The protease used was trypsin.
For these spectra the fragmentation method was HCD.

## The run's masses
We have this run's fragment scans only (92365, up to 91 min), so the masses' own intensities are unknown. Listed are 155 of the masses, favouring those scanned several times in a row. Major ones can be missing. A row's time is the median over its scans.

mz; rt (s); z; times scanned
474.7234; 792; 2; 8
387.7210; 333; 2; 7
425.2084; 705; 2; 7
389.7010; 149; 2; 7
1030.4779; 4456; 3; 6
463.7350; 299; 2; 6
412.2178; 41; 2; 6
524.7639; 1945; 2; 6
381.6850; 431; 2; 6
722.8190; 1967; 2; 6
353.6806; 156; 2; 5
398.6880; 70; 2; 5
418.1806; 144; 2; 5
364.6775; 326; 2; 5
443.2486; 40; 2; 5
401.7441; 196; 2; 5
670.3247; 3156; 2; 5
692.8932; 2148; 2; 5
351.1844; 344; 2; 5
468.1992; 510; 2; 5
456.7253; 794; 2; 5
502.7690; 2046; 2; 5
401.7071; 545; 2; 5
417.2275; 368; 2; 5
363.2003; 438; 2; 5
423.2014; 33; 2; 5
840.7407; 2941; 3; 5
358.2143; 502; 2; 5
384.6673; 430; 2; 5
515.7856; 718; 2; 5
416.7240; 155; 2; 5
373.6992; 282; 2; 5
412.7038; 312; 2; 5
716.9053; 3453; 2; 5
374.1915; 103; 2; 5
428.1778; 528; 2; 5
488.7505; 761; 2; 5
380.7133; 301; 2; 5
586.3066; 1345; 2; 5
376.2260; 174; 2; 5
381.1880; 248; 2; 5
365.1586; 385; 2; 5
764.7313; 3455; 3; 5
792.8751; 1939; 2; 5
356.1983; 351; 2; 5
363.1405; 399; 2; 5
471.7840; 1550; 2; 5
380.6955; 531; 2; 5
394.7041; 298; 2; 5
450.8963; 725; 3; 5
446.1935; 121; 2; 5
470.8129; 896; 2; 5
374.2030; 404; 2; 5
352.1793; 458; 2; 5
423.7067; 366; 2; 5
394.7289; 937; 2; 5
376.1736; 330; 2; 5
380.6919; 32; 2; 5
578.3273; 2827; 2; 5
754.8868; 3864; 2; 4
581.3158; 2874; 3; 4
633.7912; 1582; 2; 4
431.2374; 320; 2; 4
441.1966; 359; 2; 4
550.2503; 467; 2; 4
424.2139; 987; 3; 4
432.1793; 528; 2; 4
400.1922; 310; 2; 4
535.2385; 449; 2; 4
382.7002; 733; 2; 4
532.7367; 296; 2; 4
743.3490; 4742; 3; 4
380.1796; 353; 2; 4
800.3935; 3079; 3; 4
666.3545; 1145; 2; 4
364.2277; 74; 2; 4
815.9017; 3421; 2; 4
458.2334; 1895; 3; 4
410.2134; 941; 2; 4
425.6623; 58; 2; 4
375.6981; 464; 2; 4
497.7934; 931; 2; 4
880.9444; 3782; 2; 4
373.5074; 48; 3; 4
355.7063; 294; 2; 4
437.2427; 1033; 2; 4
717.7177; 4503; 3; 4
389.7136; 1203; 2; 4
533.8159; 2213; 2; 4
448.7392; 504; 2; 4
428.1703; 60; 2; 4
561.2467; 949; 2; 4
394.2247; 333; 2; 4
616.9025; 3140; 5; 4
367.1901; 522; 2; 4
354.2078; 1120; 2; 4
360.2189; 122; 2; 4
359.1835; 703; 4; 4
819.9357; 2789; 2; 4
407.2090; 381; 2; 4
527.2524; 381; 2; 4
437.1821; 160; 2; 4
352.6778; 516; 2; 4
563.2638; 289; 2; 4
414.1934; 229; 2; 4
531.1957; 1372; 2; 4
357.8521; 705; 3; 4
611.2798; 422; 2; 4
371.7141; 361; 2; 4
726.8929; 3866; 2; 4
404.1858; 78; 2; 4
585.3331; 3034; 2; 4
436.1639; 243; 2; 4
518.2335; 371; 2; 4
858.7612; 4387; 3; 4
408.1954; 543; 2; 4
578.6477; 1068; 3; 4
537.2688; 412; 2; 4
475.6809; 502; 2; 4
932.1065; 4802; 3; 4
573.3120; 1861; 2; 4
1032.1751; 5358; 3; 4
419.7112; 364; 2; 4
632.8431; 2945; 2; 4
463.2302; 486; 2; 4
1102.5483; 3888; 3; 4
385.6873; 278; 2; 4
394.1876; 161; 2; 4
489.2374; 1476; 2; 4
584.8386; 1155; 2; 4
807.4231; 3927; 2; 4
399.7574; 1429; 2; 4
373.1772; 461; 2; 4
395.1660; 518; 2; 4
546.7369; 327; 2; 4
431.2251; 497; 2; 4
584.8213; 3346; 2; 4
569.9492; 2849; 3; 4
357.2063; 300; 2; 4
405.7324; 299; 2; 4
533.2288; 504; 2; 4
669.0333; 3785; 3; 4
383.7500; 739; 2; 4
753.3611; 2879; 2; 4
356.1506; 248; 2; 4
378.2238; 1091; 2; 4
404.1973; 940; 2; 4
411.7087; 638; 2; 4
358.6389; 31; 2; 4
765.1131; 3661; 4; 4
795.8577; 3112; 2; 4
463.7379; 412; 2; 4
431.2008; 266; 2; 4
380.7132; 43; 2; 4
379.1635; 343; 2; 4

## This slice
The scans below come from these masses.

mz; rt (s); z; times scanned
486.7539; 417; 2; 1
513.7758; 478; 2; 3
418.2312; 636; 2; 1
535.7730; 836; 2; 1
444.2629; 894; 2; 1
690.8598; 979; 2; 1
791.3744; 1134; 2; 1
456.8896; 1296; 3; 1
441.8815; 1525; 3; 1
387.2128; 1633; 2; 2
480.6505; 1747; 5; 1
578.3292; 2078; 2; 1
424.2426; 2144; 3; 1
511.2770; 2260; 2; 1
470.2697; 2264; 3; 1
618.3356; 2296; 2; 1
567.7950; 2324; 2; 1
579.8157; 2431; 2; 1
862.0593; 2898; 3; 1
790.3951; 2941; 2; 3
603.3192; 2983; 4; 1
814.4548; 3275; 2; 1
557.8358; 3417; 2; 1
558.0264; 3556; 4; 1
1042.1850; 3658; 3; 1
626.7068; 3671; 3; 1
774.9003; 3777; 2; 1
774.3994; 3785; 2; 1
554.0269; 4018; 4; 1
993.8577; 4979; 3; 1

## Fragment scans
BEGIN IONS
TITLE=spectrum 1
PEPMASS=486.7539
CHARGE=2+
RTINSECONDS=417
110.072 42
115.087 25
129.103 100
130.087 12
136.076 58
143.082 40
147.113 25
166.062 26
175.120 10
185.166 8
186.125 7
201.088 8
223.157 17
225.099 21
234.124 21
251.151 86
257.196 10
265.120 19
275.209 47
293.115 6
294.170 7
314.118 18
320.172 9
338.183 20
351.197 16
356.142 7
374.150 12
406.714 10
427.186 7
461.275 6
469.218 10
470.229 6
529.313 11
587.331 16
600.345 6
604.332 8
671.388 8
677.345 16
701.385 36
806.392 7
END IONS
Call: AAEPAEEKK, high, 99%
Interpreted peaks: {"147.113": "y1", "275.209": "y2", "604.332": "y5", "701.385": "y6", "351.197": "y6++", "143.082": "b2", "129.103": "y1-H2O", "130.087": "y1-NH3", "257.196": "y2-H2O", "406.714": "y7-H2O++", "115.087": "a2", "427.186": "internal-EPAE"}

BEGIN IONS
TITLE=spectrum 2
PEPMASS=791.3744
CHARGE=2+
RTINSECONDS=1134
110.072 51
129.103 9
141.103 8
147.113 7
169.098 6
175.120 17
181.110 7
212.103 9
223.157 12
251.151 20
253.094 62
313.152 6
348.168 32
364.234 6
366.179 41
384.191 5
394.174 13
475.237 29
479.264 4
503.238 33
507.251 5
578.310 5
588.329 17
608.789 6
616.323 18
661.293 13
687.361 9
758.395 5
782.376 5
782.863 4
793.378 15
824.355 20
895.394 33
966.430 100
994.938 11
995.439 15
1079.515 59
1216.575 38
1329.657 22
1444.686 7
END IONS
Call: HDLHIAAYGEGNER, high, 99%
Interpreted peaks: {"175.120": "y1", "661.293": "y6", "824.355": "y7", "895.394": "y8", "966.430": "y9", "1079.515": "y10", "1216.575": "y11", "608.789": "y11++", "1329.657": "y12", "1444.686": "y13", "253.094": "b2", "366.179": "b3", "503.238": "b4", "616.323": "b5", "687.361": "b6", "758.395": "b7", "348.168": "b3-H2O", "588.329": "a5", "782.376": "p-H2O++", "782.863": "p-NH3++", "223.157": "internal-LH-CO", "251.151": "internal-LH", "364.234": "internal-LHI", "479.264": "internal-DLHI", "110.072": "imm H"}

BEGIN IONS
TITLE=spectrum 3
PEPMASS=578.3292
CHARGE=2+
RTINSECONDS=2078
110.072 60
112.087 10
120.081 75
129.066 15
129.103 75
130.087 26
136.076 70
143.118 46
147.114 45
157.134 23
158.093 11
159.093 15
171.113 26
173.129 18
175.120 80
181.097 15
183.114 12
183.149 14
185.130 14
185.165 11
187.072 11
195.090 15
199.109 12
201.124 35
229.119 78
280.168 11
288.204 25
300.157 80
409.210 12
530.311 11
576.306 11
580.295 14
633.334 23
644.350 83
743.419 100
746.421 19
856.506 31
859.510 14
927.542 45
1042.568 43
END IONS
Call: IDALVNNAGLR, low, 50%; IDALVNNAGIR, low, 50%
I/L variants: identical fragment masses.
Interpreted peaks for the first candidate: {"175.120": "y1", "288.204": "y2", "530.311": "y5", "644.350": "y6", "743.419": "y7", "856.506": "y8", "927.542": "y9", "1042.568": "y10", "229.119": "b2", "300.157": "b3", "158.093": "y1-NH3", "201.124": "a2", "129.066": "internal-AG", "143.118": "internal-GL-CO", "157.134": "internal-AL-CO", "171.113": "internal-GL", "185.130": "internal-AL", "187.072": "internal-DA", "112.087": "imm R-NH3"}

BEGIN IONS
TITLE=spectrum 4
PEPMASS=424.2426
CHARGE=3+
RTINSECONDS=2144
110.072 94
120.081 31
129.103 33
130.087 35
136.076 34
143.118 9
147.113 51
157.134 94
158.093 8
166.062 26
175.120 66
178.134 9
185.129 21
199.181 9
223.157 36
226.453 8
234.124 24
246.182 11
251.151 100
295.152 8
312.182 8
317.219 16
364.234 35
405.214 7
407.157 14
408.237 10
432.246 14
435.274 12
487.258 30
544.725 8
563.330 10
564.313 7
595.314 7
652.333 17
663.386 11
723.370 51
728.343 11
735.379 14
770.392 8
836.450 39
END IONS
Call: ALLHLAGYDAVK, high, 99%
Interpreted peaks: {"147.113": "y1", "246.182": "y2", "317.219": "y3", "432.246": "y4", "595.314": "y5", "652.333": "y6", "723.370": "y7", "836.450": "y8", "487.258": "y9++", "185.129": "b2", "435.274": "b4", "129.103": "y1-H2O", "130.087": "y1-NH3", "157.134": "a2", "223.157": "internal-LH-CO", "251.151": "internal-LH", "364.234": "internal-LLH", "405.214": "internal-LAGY", "407.157": "internal-AGYD", "110.072": "imm H", "136.076": "imm Y"}

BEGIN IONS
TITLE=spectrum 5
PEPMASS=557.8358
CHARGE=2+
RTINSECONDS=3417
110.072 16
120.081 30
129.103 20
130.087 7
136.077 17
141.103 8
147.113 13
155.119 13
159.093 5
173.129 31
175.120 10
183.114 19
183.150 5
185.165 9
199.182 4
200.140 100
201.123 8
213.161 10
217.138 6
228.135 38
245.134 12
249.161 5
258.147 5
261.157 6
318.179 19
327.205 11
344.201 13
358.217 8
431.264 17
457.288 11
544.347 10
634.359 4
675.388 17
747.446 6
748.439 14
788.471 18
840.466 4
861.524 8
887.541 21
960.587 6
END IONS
Call: NIVIMLIGNK, high, 98%
Interpreted peaks: {"147.113": "y1", "261.157": "y2", "318.179": "y3", "431.264": "y4", "544.347": "y5", "675.388": "y6", "788.471": "y7", "887.541": "y8", "228.135": "b2", "327.205": "b3", "129.103": "y1-H2O", "130.087": "y1-NH3", "200.140": "a2", "185.165": "internal-IV-CO", "213.161": "internal-IV", "217.138": "internal-IM-CO", "245.134": "internal-IM", "344.201": "internal-VIM", "358.217": "internal-IML", "457.288": "internal-IVIM"}

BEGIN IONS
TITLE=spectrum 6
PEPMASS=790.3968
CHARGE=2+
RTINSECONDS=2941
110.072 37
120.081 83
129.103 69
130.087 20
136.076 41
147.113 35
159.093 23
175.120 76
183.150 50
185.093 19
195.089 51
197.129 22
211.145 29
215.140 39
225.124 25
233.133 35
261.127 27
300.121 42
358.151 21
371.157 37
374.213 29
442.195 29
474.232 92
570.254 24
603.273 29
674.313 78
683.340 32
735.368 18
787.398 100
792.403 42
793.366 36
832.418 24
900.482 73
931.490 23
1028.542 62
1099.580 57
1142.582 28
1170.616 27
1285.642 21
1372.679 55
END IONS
Call: M(+15.99)LIQM(+15.99)VETELGQR, fairly high, 90%
Interpreted peaks: {"175.120": "y1", "832.418": "y7", "931.490": "y8", "261.127": "b2", "374.213": "b3", "1142.582": "y10-CH4SO", "197.129": "b2-CH4SO", "233.133": "a2"}

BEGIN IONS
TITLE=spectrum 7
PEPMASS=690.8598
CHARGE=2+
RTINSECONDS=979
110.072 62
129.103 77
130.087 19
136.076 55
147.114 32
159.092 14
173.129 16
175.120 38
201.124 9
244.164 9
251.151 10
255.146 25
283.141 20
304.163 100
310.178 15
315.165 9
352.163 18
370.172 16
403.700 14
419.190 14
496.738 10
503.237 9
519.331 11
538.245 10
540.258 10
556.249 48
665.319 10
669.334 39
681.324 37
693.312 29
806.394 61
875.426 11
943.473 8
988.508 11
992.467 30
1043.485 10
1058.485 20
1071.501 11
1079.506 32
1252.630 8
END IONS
Call: KGGLSTGDVGAQYK, fairly high, 90%
Interpreted peaks: {"147.114": "y1", "310.178": "y2", "1252.630": "y13", "943.473": "b11", "129.103": "y1-H2O", "130.087": "y1-NH3", "136.076": "imm Y"}

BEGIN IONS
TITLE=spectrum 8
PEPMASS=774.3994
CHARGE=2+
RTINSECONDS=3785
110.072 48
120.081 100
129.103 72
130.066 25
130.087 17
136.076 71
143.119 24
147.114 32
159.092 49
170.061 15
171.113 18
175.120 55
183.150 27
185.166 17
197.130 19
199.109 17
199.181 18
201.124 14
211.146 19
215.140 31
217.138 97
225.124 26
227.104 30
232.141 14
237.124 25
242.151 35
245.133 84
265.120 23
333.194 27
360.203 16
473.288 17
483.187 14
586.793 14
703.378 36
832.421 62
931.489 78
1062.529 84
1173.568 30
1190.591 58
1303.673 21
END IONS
Against scan 6, the neutral mass is about 31.99 Da lighter. The peaks in common include that scan's y1, y7 and y8.
Call: MLIQMVETELGQR, high, 99%
Interpreted peaks: {"175.120": "y1", "360.203": "y3", "473.288": "y4", "703.378": "y6", "832.421": "y7", "931.489": "y8", "1062.529": "y9", "1190.591": "y10", "1303.673": "y11", "245.133": "b2", "1173.568": "y10-NH3", "586.793": "y10-H2O++", "217.138": "a2", "143.119": "internal-LG-CO", "171.113": "internal-LG", "242.151": "internal-IQ"}

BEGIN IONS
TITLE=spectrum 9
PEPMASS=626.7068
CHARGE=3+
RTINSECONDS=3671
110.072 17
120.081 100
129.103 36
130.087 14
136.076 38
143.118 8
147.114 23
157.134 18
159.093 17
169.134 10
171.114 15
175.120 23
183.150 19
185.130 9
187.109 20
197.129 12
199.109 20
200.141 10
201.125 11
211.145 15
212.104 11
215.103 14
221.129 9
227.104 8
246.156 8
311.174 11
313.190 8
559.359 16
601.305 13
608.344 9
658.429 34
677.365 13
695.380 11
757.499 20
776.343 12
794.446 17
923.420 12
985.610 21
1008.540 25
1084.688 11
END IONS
Call: VPTPNVSVVDLVVNVAKK, high, 99%
Interpreted peaks: {"147.114": "y1", "559.359": "y5", "658.429": "y6", "757.499": "y7", "985.610": "y9", "1084.688": "y10", "197.129": "b2", "608.344": "b6", "695.380": "b7", "794.446": "b8", "1008.540": "b10", "129.103": "y1-H2O", "130.087": "y1-NH3", "677.365": "b7-H2O", "169.134": "a2", "311.174": "internal-PNV", "313.190": "internal-VVN"}

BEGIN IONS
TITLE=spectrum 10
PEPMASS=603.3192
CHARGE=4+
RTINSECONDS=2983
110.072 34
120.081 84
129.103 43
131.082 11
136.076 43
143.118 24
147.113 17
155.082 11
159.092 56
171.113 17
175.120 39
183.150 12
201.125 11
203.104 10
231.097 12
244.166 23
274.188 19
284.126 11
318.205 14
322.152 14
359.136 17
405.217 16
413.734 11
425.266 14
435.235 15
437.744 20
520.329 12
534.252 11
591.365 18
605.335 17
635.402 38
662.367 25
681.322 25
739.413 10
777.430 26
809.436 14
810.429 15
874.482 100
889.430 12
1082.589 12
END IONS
Call: VATETASALAYLHSSAAMPIIHR, low, 60%
Interpreted peaks: {"175.120": "y1", "425.266": "y3", "635.402": "y5", "318.205": "y5++", "1082.589": "y10", "171.113": "b2", "143.118": "a2", "244.166": "a3", "110.072": "imm H", "136.076": "imm Y"}

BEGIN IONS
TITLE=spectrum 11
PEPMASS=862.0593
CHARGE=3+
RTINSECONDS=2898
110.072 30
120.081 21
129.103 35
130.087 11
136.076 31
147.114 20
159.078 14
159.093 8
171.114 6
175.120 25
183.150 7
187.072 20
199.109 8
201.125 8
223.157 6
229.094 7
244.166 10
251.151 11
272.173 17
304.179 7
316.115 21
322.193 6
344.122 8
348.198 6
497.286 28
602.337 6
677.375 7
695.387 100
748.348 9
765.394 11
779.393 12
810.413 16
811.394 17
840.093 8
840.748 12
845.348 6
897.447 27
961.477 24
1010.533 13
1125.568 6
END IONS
Call: DAEMSNQQLDVNNDLSDPTPQPR, fairly high, 90%
Interpreted peaks: {"175.120": "y1", "272.173": "y2", "497.286": "y4", "695.387": "y6", "348.198": "y6++", "810.413": "y7", "897.447": "y8", "1010.533": "y9", "1125.568": "y10", "187.072": "b2", "316.115": "b3", "677.375": "y6-H2O", "159.078": "a2", "171.114": "internal-PT-CO", "199.109": "internal-PT", "201.125": "internal-LS", "229.094": "internal-NN", "344.122": "internal-NND"}

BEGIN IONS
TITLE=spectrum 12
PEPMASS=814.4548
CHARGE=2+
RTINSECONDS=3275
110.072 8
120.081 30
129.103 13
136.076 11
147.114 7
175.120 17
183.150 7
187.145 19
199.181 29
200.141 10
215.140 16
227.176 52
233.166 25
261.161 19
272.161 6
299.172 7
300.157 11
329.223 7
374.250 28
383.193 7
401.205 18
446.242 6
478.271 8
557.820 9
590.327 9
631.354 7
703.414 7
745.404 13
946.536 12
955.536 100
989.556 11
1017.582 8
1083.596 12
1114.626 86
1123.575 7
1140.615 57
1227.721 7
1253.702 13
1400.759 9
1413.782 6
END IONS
Call: TLGELPAGSVIGSASLR, high, 99%
Interpreted peaks: {"175.120": "y1", "590.327": "y6", "703.414": "y7", "946.536": "y10", "1017.582": "y11", "1114.626": "y12", "557.820": "y12++", "1227.721": "y13", "1413.782": "y15", "215.140": "b2", "272.161": "b3", "401.205": "b4", "383.193": "b4-H2O", "187.145": "a2", "300.157": "internal-LGE"}
Looks chimeric with: IIFIGQPINSAVAQR (2+, m/z 813.97): b2 227.176, y6 631.354, y7 745.404, y9 955.536, y10 1083.596, y11 1140.615, y12 1253.702

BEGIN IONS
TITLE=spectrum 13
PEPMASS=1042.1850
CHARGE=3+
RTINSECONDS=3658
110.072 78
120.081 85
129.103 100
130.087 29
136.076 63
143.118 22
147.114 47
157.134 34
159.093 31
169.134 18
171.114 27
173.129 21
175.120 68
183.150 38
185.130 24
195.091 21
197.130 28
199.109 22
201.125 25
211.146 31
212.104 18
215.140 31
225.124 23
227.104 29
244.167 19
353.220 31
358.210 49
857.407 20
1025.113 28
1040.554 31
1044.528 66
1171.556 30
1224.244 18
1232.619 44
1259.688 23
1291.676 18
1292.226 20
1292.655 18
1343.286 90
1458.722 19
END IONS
Call: AITTGWVHPSINQFNPEPSVEFDTVPNK, low, 60%
Interpreted peaks: {"147.114": "y1", "358.210": "y3", "1232.619": "y11", "1458.722": "y13", "185.130": "b2", "129.103": "y1-H2O", "130.087": "y1-NH3", "157.134": "a2", "110.072": "imm H", "120.081": "imm F", "159.093": "imm W"}

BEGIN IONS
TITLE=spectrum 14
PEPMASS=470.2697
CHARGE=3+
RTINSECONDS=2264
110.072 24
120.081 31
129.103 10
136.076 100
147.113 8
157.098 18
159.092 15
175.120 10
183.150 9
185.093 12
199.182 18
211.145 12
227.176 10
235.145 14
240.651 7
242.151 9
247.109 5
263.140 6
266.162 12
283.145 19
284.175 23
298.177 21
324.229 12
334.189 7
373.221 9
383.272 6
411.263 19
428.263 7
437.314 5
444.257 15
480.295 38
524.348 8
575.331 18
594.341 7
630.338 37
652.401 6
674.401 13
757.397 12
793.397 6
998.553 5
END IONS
Call: SPLLLQYNPVHK, high, 99%
Interpreted peaks: {"147.113": "y1", "284.175": "y2", "480.295": "y4", "240.651": "y4++", "594.341": "y5", "757.397": "y6", "998.553": "y8", "185.093": "b2", "298.177": "b3", "411.263": "b4", "524.348": "b5", "652.401": "b6", "129.103": "y1-H2O", "266.162": "y2-H2O", "157.098": "a2", "183.150": "internal-PL-CO", "199.182": "internal-LL-CO", "211.145": "internal-PL", "227.176": "internal-LL", "242.151": "internal-LQ", "324.229": "internal-PLL", "334.189": "internal-PVH", "437.314": "internal-PLLL", "110.072": "imm H", "136.076": "imm Y"}

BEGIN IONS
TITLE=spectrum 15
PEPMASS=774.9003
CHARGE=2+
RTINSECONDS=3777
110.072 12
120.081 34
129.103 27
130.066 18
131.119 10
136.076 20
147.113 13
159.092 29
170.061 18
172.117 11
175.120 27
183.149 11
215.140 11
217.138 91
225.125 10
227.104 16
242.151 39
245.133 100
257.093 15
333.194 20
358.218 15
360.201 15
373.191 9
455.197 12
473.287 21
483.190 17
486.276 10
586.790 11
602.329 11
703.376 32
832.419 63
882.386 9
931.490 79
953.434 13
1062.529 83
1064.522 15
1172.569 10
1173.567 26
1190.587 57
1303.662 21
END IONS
Call: MLIQMVETELGQR via the M+1 peak, high, 99%
Interpreted peaks: {"175.120": "y1", "360.201": "y3", "473.287": "y4", "602.329": "y5", "703.376": "y6", "832.419": "y7", "931.490": "y8", "1062.529": "y9", "1190.587": "y10", "1303.662": "y11", "245.133": "b2", "358.218": "b3", "486.276": "b4", "1172.569": "y10-H2O", "1173.567": "y10-NH3", "586.790": "y10-H2O++", "217.138": "a2", "242.151": "internal-IQ", "373.191": "internal-IQM"}

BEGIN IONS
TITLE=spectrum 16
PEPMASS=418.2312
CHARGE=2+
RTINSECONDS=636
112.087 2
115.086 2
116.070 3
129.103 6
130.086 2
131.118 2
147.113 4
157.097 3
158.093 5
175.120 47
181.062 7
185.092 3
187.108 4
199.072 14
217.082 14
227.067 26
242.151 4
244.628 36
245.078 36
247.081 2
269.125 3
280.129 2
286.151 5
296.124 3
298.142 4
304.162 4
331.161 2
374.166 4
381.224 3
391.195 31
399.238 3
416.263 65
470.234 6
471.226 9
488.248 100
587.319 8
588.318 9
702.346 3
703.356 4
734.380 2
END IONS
Call: not identified

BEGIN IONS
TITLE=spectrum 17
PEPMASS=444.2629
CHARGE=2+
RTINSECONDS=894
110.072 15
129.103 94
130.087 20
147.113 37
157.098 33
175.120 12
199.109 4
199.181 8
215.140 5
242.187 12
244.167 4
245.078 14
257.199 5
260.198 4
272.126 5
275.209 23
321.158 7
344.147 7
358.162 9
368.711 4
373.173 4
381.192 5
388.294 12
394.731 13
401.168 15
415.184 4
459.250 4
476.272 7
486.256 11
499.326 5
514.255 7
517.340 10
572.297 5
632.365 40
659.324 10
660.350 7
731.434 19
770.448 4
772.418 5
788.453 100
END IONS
Call: VGVDELKK, high, 99%
Interpreted peaks: {"147.113": "y1", "275.209": "y2", "388.294": "y3", "517.340": "y4", "632.365": "y5", "731.434": "y6", "788.453": "y7", "394.731": "y7++", "157.098": "b2", "130.087": "y1-NH3", "257.199": "y2-H2O", "499.326": "y4-H2O", "770.448": "y7-H2O", "129.103": "a2", "242.187": "internal-LK", "245.078": "internal-DE", "272.126": "internal-GVD", "344.147": "internal-VDE", "358.162": "internal-DEL", "401.168": "internal-GVDE", "486.256": "internal-DELK"}

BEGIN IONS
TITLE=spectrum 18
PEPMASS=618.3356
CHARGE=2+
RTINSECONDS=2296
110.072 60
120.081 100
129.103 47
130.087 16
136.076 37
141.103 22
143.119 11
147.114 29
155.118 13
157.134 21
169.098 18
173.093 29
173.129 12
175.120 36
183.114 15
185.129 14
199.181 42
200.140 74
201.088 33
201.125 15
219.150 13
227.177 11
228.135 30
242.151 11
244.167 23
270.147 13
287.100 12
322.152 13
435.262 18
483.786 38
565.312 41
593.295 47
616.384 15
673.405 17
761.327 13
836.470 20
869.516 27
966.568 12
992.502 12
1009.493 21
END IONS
Call: not identified

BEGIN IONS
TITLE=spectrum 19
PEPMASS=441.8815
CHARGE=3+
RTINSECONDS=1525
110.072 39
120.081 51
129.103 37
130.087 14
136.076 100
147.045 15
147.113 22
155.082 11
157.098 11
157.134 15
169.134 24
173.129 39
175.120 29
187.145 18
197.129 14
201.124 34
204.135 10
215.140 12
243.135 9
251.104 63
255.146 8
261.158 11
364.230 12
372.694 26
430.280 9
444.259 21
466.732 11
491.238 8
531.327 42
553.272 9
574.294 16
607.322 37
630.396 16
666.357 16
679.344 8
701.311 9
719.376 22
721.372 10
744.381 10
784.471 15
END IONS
Call: DYISTHYTAPR, high, 99%
Interpreted peaks: {"175.120": "y1", "444.259": "y4", "607.322": "y5", "744.381": "y6", "372.694": "y6++", "466.732": "y8++", "255.146": "y2-NH3", "251.104": "a2", "110.072": "imm H", "136.076": "imm Y"}

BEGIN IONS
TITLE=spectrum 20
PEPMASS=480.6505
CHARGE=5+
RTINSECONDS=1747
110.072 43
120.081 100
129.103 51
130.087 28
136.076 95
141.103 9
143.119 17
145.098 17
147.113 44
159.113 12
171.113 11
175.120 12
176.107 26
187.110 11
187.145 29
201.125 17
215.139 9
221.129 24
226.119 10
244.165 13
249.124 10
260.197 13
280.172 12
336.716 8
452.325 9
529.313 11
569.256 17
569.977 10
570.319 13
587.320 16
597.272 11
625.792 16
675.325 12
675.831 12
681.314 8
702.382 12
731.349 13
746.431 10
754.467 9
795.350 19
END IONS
Call: FTAGSVEPAHHHTFGHDLVVLK, low, 60%
Interpreted peaks: {"147.113": "y1", "260.197": "y2", "569.977": "y15+++", "249.124": "b2", "129.103": "y1-H2O", "130.087": "y1-NH3", "221.129": "a2", "110.072": "imm H", "120.081": "imm F"}

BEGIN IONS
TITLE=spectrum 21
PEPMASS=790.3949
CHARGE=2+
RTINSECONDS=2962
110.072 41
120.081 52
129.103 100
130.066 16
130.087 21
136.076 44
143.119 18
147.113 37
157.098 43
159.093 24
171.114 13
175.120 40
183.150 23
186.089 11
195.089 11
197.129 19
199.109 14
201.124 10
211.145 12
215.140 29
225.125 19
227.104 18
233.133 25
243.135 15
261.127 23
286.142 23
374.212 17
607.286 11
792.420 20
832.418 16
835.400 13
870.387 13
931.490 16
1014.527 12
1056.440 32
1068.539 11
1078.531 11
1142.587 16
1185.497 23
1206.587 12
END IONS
The same precursor as scan 6 and at about the same time. Shared peaks include that scan's b2, b3, y1, y7 and y8.
Call: M(+15.99)LIQM(+15.99)VETELGQR, high, 99%
Interpreted peaks: {"175.120": "y1", "832.418": "y7", "931.490": "y8", "1078.531": "y9", "1206.587": "y10", "261.127": "b2", "374.212": "b3", "1014.527": "y9-CH4SO", "1142.587": "y10-CH4SO", "197.129": "b2-CH4SO", "233.133": "a2"}

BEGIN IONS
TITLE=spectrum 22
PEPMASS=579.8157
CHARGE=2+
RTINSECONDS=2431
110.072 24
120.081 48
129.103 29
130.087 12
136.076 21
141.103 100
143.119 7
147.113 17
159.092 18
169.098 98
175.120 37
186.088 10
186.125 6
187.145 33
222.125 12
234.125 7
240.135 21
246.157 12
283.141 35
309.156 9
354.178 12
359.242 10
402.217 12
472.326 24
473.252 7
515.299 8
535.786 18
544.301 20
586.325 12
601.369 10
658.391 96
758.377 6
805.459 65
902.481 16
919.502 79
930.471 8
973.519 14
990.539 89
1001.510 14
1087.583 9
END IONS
Call: APANFGEIIAR, high, 99%
Interpreted peaks: {"175.120": "y1", "246.157": "y2", "359.242": "y3", "472.326": "y4", "601.369": "y5", "658.391": "y6", "805.459": "y7", "919.502": "y8", "990.539": "y9", "544.301": "y10++", "169.098": "b2", "240.135": "b3", "354.178": "b4", "902.481": "y8-NH3", "973.519": "y9-NH3", "535.786": "y10-NH3++", "222.125": "b3-H2O", "141.103": "a2", "186.088": "internal-AN", "283.141": "internal-PAN", "120.081": "imm F"}

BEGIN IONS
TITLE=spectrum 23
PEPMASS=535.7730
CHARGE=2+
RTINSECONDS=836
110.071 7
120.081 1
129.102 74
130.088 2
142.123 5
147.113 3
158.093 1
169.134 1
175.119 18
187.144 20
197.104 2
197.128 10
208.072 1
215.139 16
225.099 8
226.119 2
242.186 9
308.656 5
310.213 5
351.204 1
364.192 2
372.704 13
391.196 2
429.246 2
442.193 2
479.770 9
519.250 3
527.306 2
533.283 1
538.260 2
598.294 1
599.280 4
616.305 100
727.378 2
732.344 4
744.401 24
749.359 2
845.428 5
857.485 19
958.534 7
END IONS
Call: AIHSEPNFR, fairly high, 90%
Interpreted peaks: {"175.119": "y1", "533.283": "y4", "538.260": "b5", "749.359": "b7", "158.093": "y1-NH3", "732.344": "b7-NH3", "110.071": "imm H", "120.081": "imm F"}
Looks chimeric with: ITIKPQTDR (2+, m/z 536.31): b2 215.139, y3 391.196, y4 519.250, y5 616.305, y6 744.401, y7 857.485, y8 958.534

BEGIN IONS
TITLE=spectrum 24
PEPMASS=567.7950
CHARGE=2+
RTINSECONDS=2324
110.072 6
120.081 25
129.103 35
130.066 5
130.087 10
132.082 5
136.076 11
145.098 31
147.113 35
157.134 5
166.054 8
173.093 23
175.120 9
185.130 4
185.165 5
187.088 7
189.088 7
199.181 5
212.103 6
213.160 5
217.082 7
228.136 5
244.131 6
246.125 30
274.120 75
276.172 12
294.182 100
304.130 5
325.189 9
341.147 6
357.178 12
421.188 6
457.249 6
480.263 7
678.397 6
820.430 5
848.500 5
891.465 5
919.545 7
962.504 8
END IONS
Call: TAAASLYYFK, high, 99%
Interpreted peaks: {"147.113": "y1", "294.182": "y2", "457.249": "y3", "820.430": "y6", "891.465": "y7", "962.504": "y8", "173.093": "b2", "244.131": "b3", "129.103": "y1-H2O", "130.087": "y1-NH3", "276.172": "y2-H2O", "145.098": "a2", "120.081": "imm F", "136.076": "imm Y"}

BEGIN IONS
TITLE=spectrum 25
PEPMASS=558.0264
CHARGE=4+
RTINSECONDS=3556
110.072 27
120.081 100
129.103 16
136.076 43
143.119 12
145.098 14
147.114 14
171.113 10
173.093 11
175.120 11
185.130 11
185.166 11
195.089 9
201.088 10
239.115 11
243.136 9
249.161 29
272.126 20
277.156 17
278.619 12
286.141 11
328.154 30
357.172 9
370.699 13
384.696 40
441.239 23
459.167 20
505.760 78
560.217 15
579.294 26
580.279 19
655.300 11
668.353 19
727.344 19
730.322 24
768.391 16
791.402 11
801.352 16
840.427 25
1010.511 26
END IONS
Call: RDHM(+15.99)VLLEFVTAAGITHGMD, fairly high, 95%
Interpreted peaks: {"459.167": "y4", "560.217": "y5", "730.322": "y7", "801.352": "y8", "278.619": "b4++", "655.300": "b5", "328.154": "b5++", "768.391": "b6", "384.696": "b6++", "441.239": "b7++", "1010.511": "b8", "505.760": "b8++", "579.294": "b9++", "143.119": "internal-GI-CO", "145.098": "internal-TA-CO", "171.113": "internal-GI", "173.093": "internal-TA", "195.089": "internal-HG", "239.115": "internal-TH", "243.136": "internal-LE", "110.072": "imm H", "120.081": "imm F"}

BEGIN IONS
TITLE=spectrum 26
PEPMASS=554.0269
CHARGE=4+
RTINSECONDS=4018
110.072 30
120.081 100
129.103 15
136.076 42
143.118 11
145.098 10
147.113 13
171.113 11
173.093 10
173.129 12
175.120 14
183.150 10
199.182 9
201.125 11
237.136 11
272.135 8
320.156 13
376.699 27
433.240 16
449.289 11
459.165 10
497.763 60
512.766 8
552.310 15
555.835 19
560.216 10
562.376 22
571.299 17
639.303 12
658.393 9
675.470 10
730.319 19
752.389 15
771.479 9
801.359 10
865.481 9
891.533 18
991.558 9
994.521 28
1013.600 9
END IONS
Relative to scan 25, this peptide measures about 16.00 Da lighter. Recurring here: that scan's y4, y5, y7 and y8. Shifted by that mass, divided by the ion's charge: that scan's b5 to 639.303, b5++ to 320.156, b6 to 752.389, b6++ to 376.699, b7++ to 433.240.
Call: RDHMVLLEFVTAAGITHGMD, high, 99%
Interpreted peaks: {"459.165": "y4", "560.216": "y5", "730.319": "y7", "801.359": "y8", "272.135": "b2", "639.303": "b5", "320.156": "b5++", "752.389": "b6", "376.699": "b6++", "865.481": "b7", "433.240": "b7++", "994.521": "b8", "497.763": "b8++", "571.299": "b9++", "143.118": "internal-GI-CO", "145.098": "internal-TA-CO", "171.113": "internal-GI", "173.093": "internal-TA", "173.129": "internal-VT-CO", "201.125": "internal-VT", "110.072": "imm H", "120.081": "imm F"}

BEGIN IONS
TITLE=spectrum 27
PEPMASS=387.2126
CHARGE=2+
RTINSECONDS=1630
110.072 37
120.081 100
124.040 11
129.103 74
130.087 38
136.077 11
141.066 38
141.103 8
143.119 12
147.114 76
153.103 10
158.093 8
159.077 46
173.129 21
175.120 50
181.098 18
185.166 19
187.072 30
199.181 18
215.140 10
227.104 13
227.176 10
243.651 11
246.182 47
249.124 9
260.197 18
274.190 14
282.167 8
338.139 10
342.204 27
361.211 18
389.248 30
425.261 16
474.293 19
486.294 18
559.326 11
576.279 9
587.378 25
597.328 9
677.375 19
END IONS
Call: no reliable match

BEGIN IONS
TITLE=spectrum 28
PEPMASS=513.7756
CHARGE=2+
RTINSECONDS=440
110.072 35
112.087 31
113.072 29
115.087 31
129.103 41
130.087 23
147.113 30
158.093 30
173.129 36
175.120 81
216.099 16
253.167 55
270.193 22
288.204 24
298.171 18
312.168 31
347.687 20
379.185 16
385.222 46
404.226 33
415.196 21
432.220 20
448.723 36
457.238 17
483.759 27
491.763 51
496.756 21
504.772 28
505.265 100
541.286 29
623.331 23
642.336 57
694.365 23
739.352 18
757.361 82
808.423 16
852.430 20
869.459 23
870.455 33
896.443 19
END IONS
Call: IRDTHATGR, high, 99%
Interpreted peaks: {"175.120": "y1", "404.226": "y4", "541.286": "y5", "642.336": "y6", "757.361": "y7", "379.185": "y7++", "457.238": "y8++", "270.193": "b2", "385.222": "b3", "623.331": "b5", "312.168": "b5++", "694.365": "b6", "347.687": "b6++", "852.430": "b8", "158.093": "y1-NH3", "739.352": "y7-H2O", "896.443": "y8-NH3", "448.723": "y8-NH3++", "253.167": "b2-NH3", "504.772": "p-H2O++", "505.265": "p-NH3++", "110.072": "imm H", "112.087": "imm R-NH3"}

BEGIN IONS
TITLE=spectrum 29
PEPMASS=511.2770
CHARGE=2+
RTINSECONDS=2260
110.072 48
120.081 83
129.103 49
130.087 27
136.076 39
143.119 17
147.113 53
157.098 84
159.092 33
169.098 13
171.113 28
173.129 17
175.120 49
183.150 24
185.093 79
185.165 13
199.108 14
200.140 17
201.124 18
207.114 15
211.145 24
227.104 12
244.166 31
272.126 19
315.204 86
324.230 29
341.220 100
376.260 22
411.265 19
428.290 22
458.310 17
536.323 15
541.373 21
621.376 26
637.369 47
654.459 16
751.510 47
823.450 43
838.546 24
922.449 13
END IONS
Call: TPWTVVYR, high, 99%
Interpreted peaks: {"175.120": "y1", "536.323": "y4", "637.369": "y5", "823.450": "y6", "199.108": "b2", "171.113": "a2", "136.076": "imm Y", "159.092": "imm W"}
Looks chimeric with: SPSPLLLPAK (2+, m/z 511.82): y1 147.113, b2 185.093, b3 272.126, y3 315.204, y4 428.290, y5 541.373, y6 654.459, y7 751.510, y8 838.546

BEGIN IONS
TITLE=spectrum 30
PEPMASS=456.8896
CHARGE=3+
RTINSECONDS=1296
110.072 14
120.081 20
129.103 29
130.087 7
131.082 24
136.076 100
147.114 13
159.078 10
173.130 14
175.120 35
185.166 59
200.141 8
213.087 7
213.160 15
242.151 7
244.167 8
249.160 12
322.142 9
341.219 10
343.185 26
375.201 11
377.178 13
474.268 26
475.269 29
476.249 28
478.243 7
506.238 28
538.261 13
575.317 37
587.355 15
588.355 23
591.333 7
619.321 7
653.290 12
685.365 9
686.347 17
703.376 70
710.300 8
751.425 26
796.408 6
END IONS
Call: YRGEIPDAYER, high, 99%
Interpreted peaks: {"175.120": "y1", "538.261": "y4", "653.290": "y5", "506.238": "b4", "619.321": "b5", "478.243": "a4", "136.076": "imm Y"}

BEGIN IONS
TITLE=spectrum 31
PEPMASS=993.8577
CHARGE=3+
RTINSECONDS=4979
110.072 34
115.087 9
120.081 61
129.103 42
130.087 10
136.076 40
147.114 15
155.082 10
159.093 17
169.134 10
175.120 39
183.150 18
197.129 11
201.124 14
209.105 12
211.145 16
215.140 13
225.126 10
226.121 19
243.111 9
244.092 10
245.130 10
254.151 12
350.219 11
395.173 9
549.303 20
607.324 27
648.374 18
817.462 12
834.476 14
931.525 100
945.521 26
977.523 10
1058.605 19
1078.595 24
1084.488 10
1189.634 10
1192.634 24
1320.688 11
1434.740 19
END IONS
Call: IVHAADPLQLMQDINQNFPSVVSSLSR, fairly high, 90%
Interpreted peaks: {"175.120": "y1", "549.303": "y5", "648.374": "y6", "834.476": "y8", "931.525": "y9", "1078.595": "y10", "1192.634": "y11", "1320.688": "y12", "1434.740": "y13", "350.219": "b3", "607.324": "b6", "817.462": "b8", "945.521": "b9", "1058.605": "b10", "183.150": "internal-PL-CO", "201.124": "internal-SL", "209.105": "internal-HA", "211.145": "internal-PL", "243.111": "internal-NQ", "244.092": "internal-QD", "245.130": "internal-FP", "110.072": "imm H", "120.081": "imm F"}

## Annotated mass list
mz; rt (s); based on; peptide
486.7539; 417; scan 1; AAEPAEEKK
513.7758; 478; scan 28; IRDTHATGR
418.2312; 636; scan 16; not assigned
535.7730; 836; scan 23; AIHSEPNFR
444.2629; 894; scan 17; VGVDELKK
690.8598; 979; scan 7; KGGLSTGDVGAQYK
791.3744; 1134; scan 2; HDLHIAAYGEGNER
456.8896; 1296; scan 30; YRGEIPDAYER
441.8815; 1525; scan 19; DYISTHYTAPR
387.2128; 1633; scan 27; not assigned
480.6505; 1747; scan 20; FTAGSVEPAHHHTFGHDLVVLK (uncertain)
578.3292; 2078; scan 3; IDALVNNAGLR (I or L uncertain)
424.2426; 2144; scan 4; ALLHLAGYDAVK
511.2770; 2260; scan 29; TPWTVVYR
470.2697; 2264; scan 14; SPLLLQYNPVHK
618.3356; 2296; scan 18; not assigned
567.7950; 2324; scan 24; TAAASLYYFK
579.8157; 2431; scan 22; APANFGEIIAR
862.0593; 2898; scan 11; DAEMSNQQLDVNNDLSDPTPQPR
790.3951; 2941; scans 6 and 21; M(+15.99)LIQM(+15.99)VETELGQR
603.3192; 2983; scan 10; VATETASALAYLHSSAAMPIIHR (uncertain)
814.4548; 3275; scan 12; TLGELPAGSVIGSASLR
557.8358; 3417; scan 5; NIVIMLIGNK
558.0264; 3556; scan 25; RDHM(+15.99)VLLEFVTAAGITHGMD
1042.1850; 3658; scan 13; AITTGWVHPSINQFNPEPSVEFDTVPNK (uncertain)
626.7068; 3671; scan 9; VPTPNVSVVDLVVNVAKK
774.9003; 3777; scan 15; MLIQMVETELGQR via the M+1 peak
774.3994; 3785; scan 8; MLIQMVETELGQR
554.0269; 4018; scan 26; RDHMVLLEFVTAAGITHGMD
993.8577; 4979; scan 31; IVHAADPLQLMQDINQNFPSVVSSLSR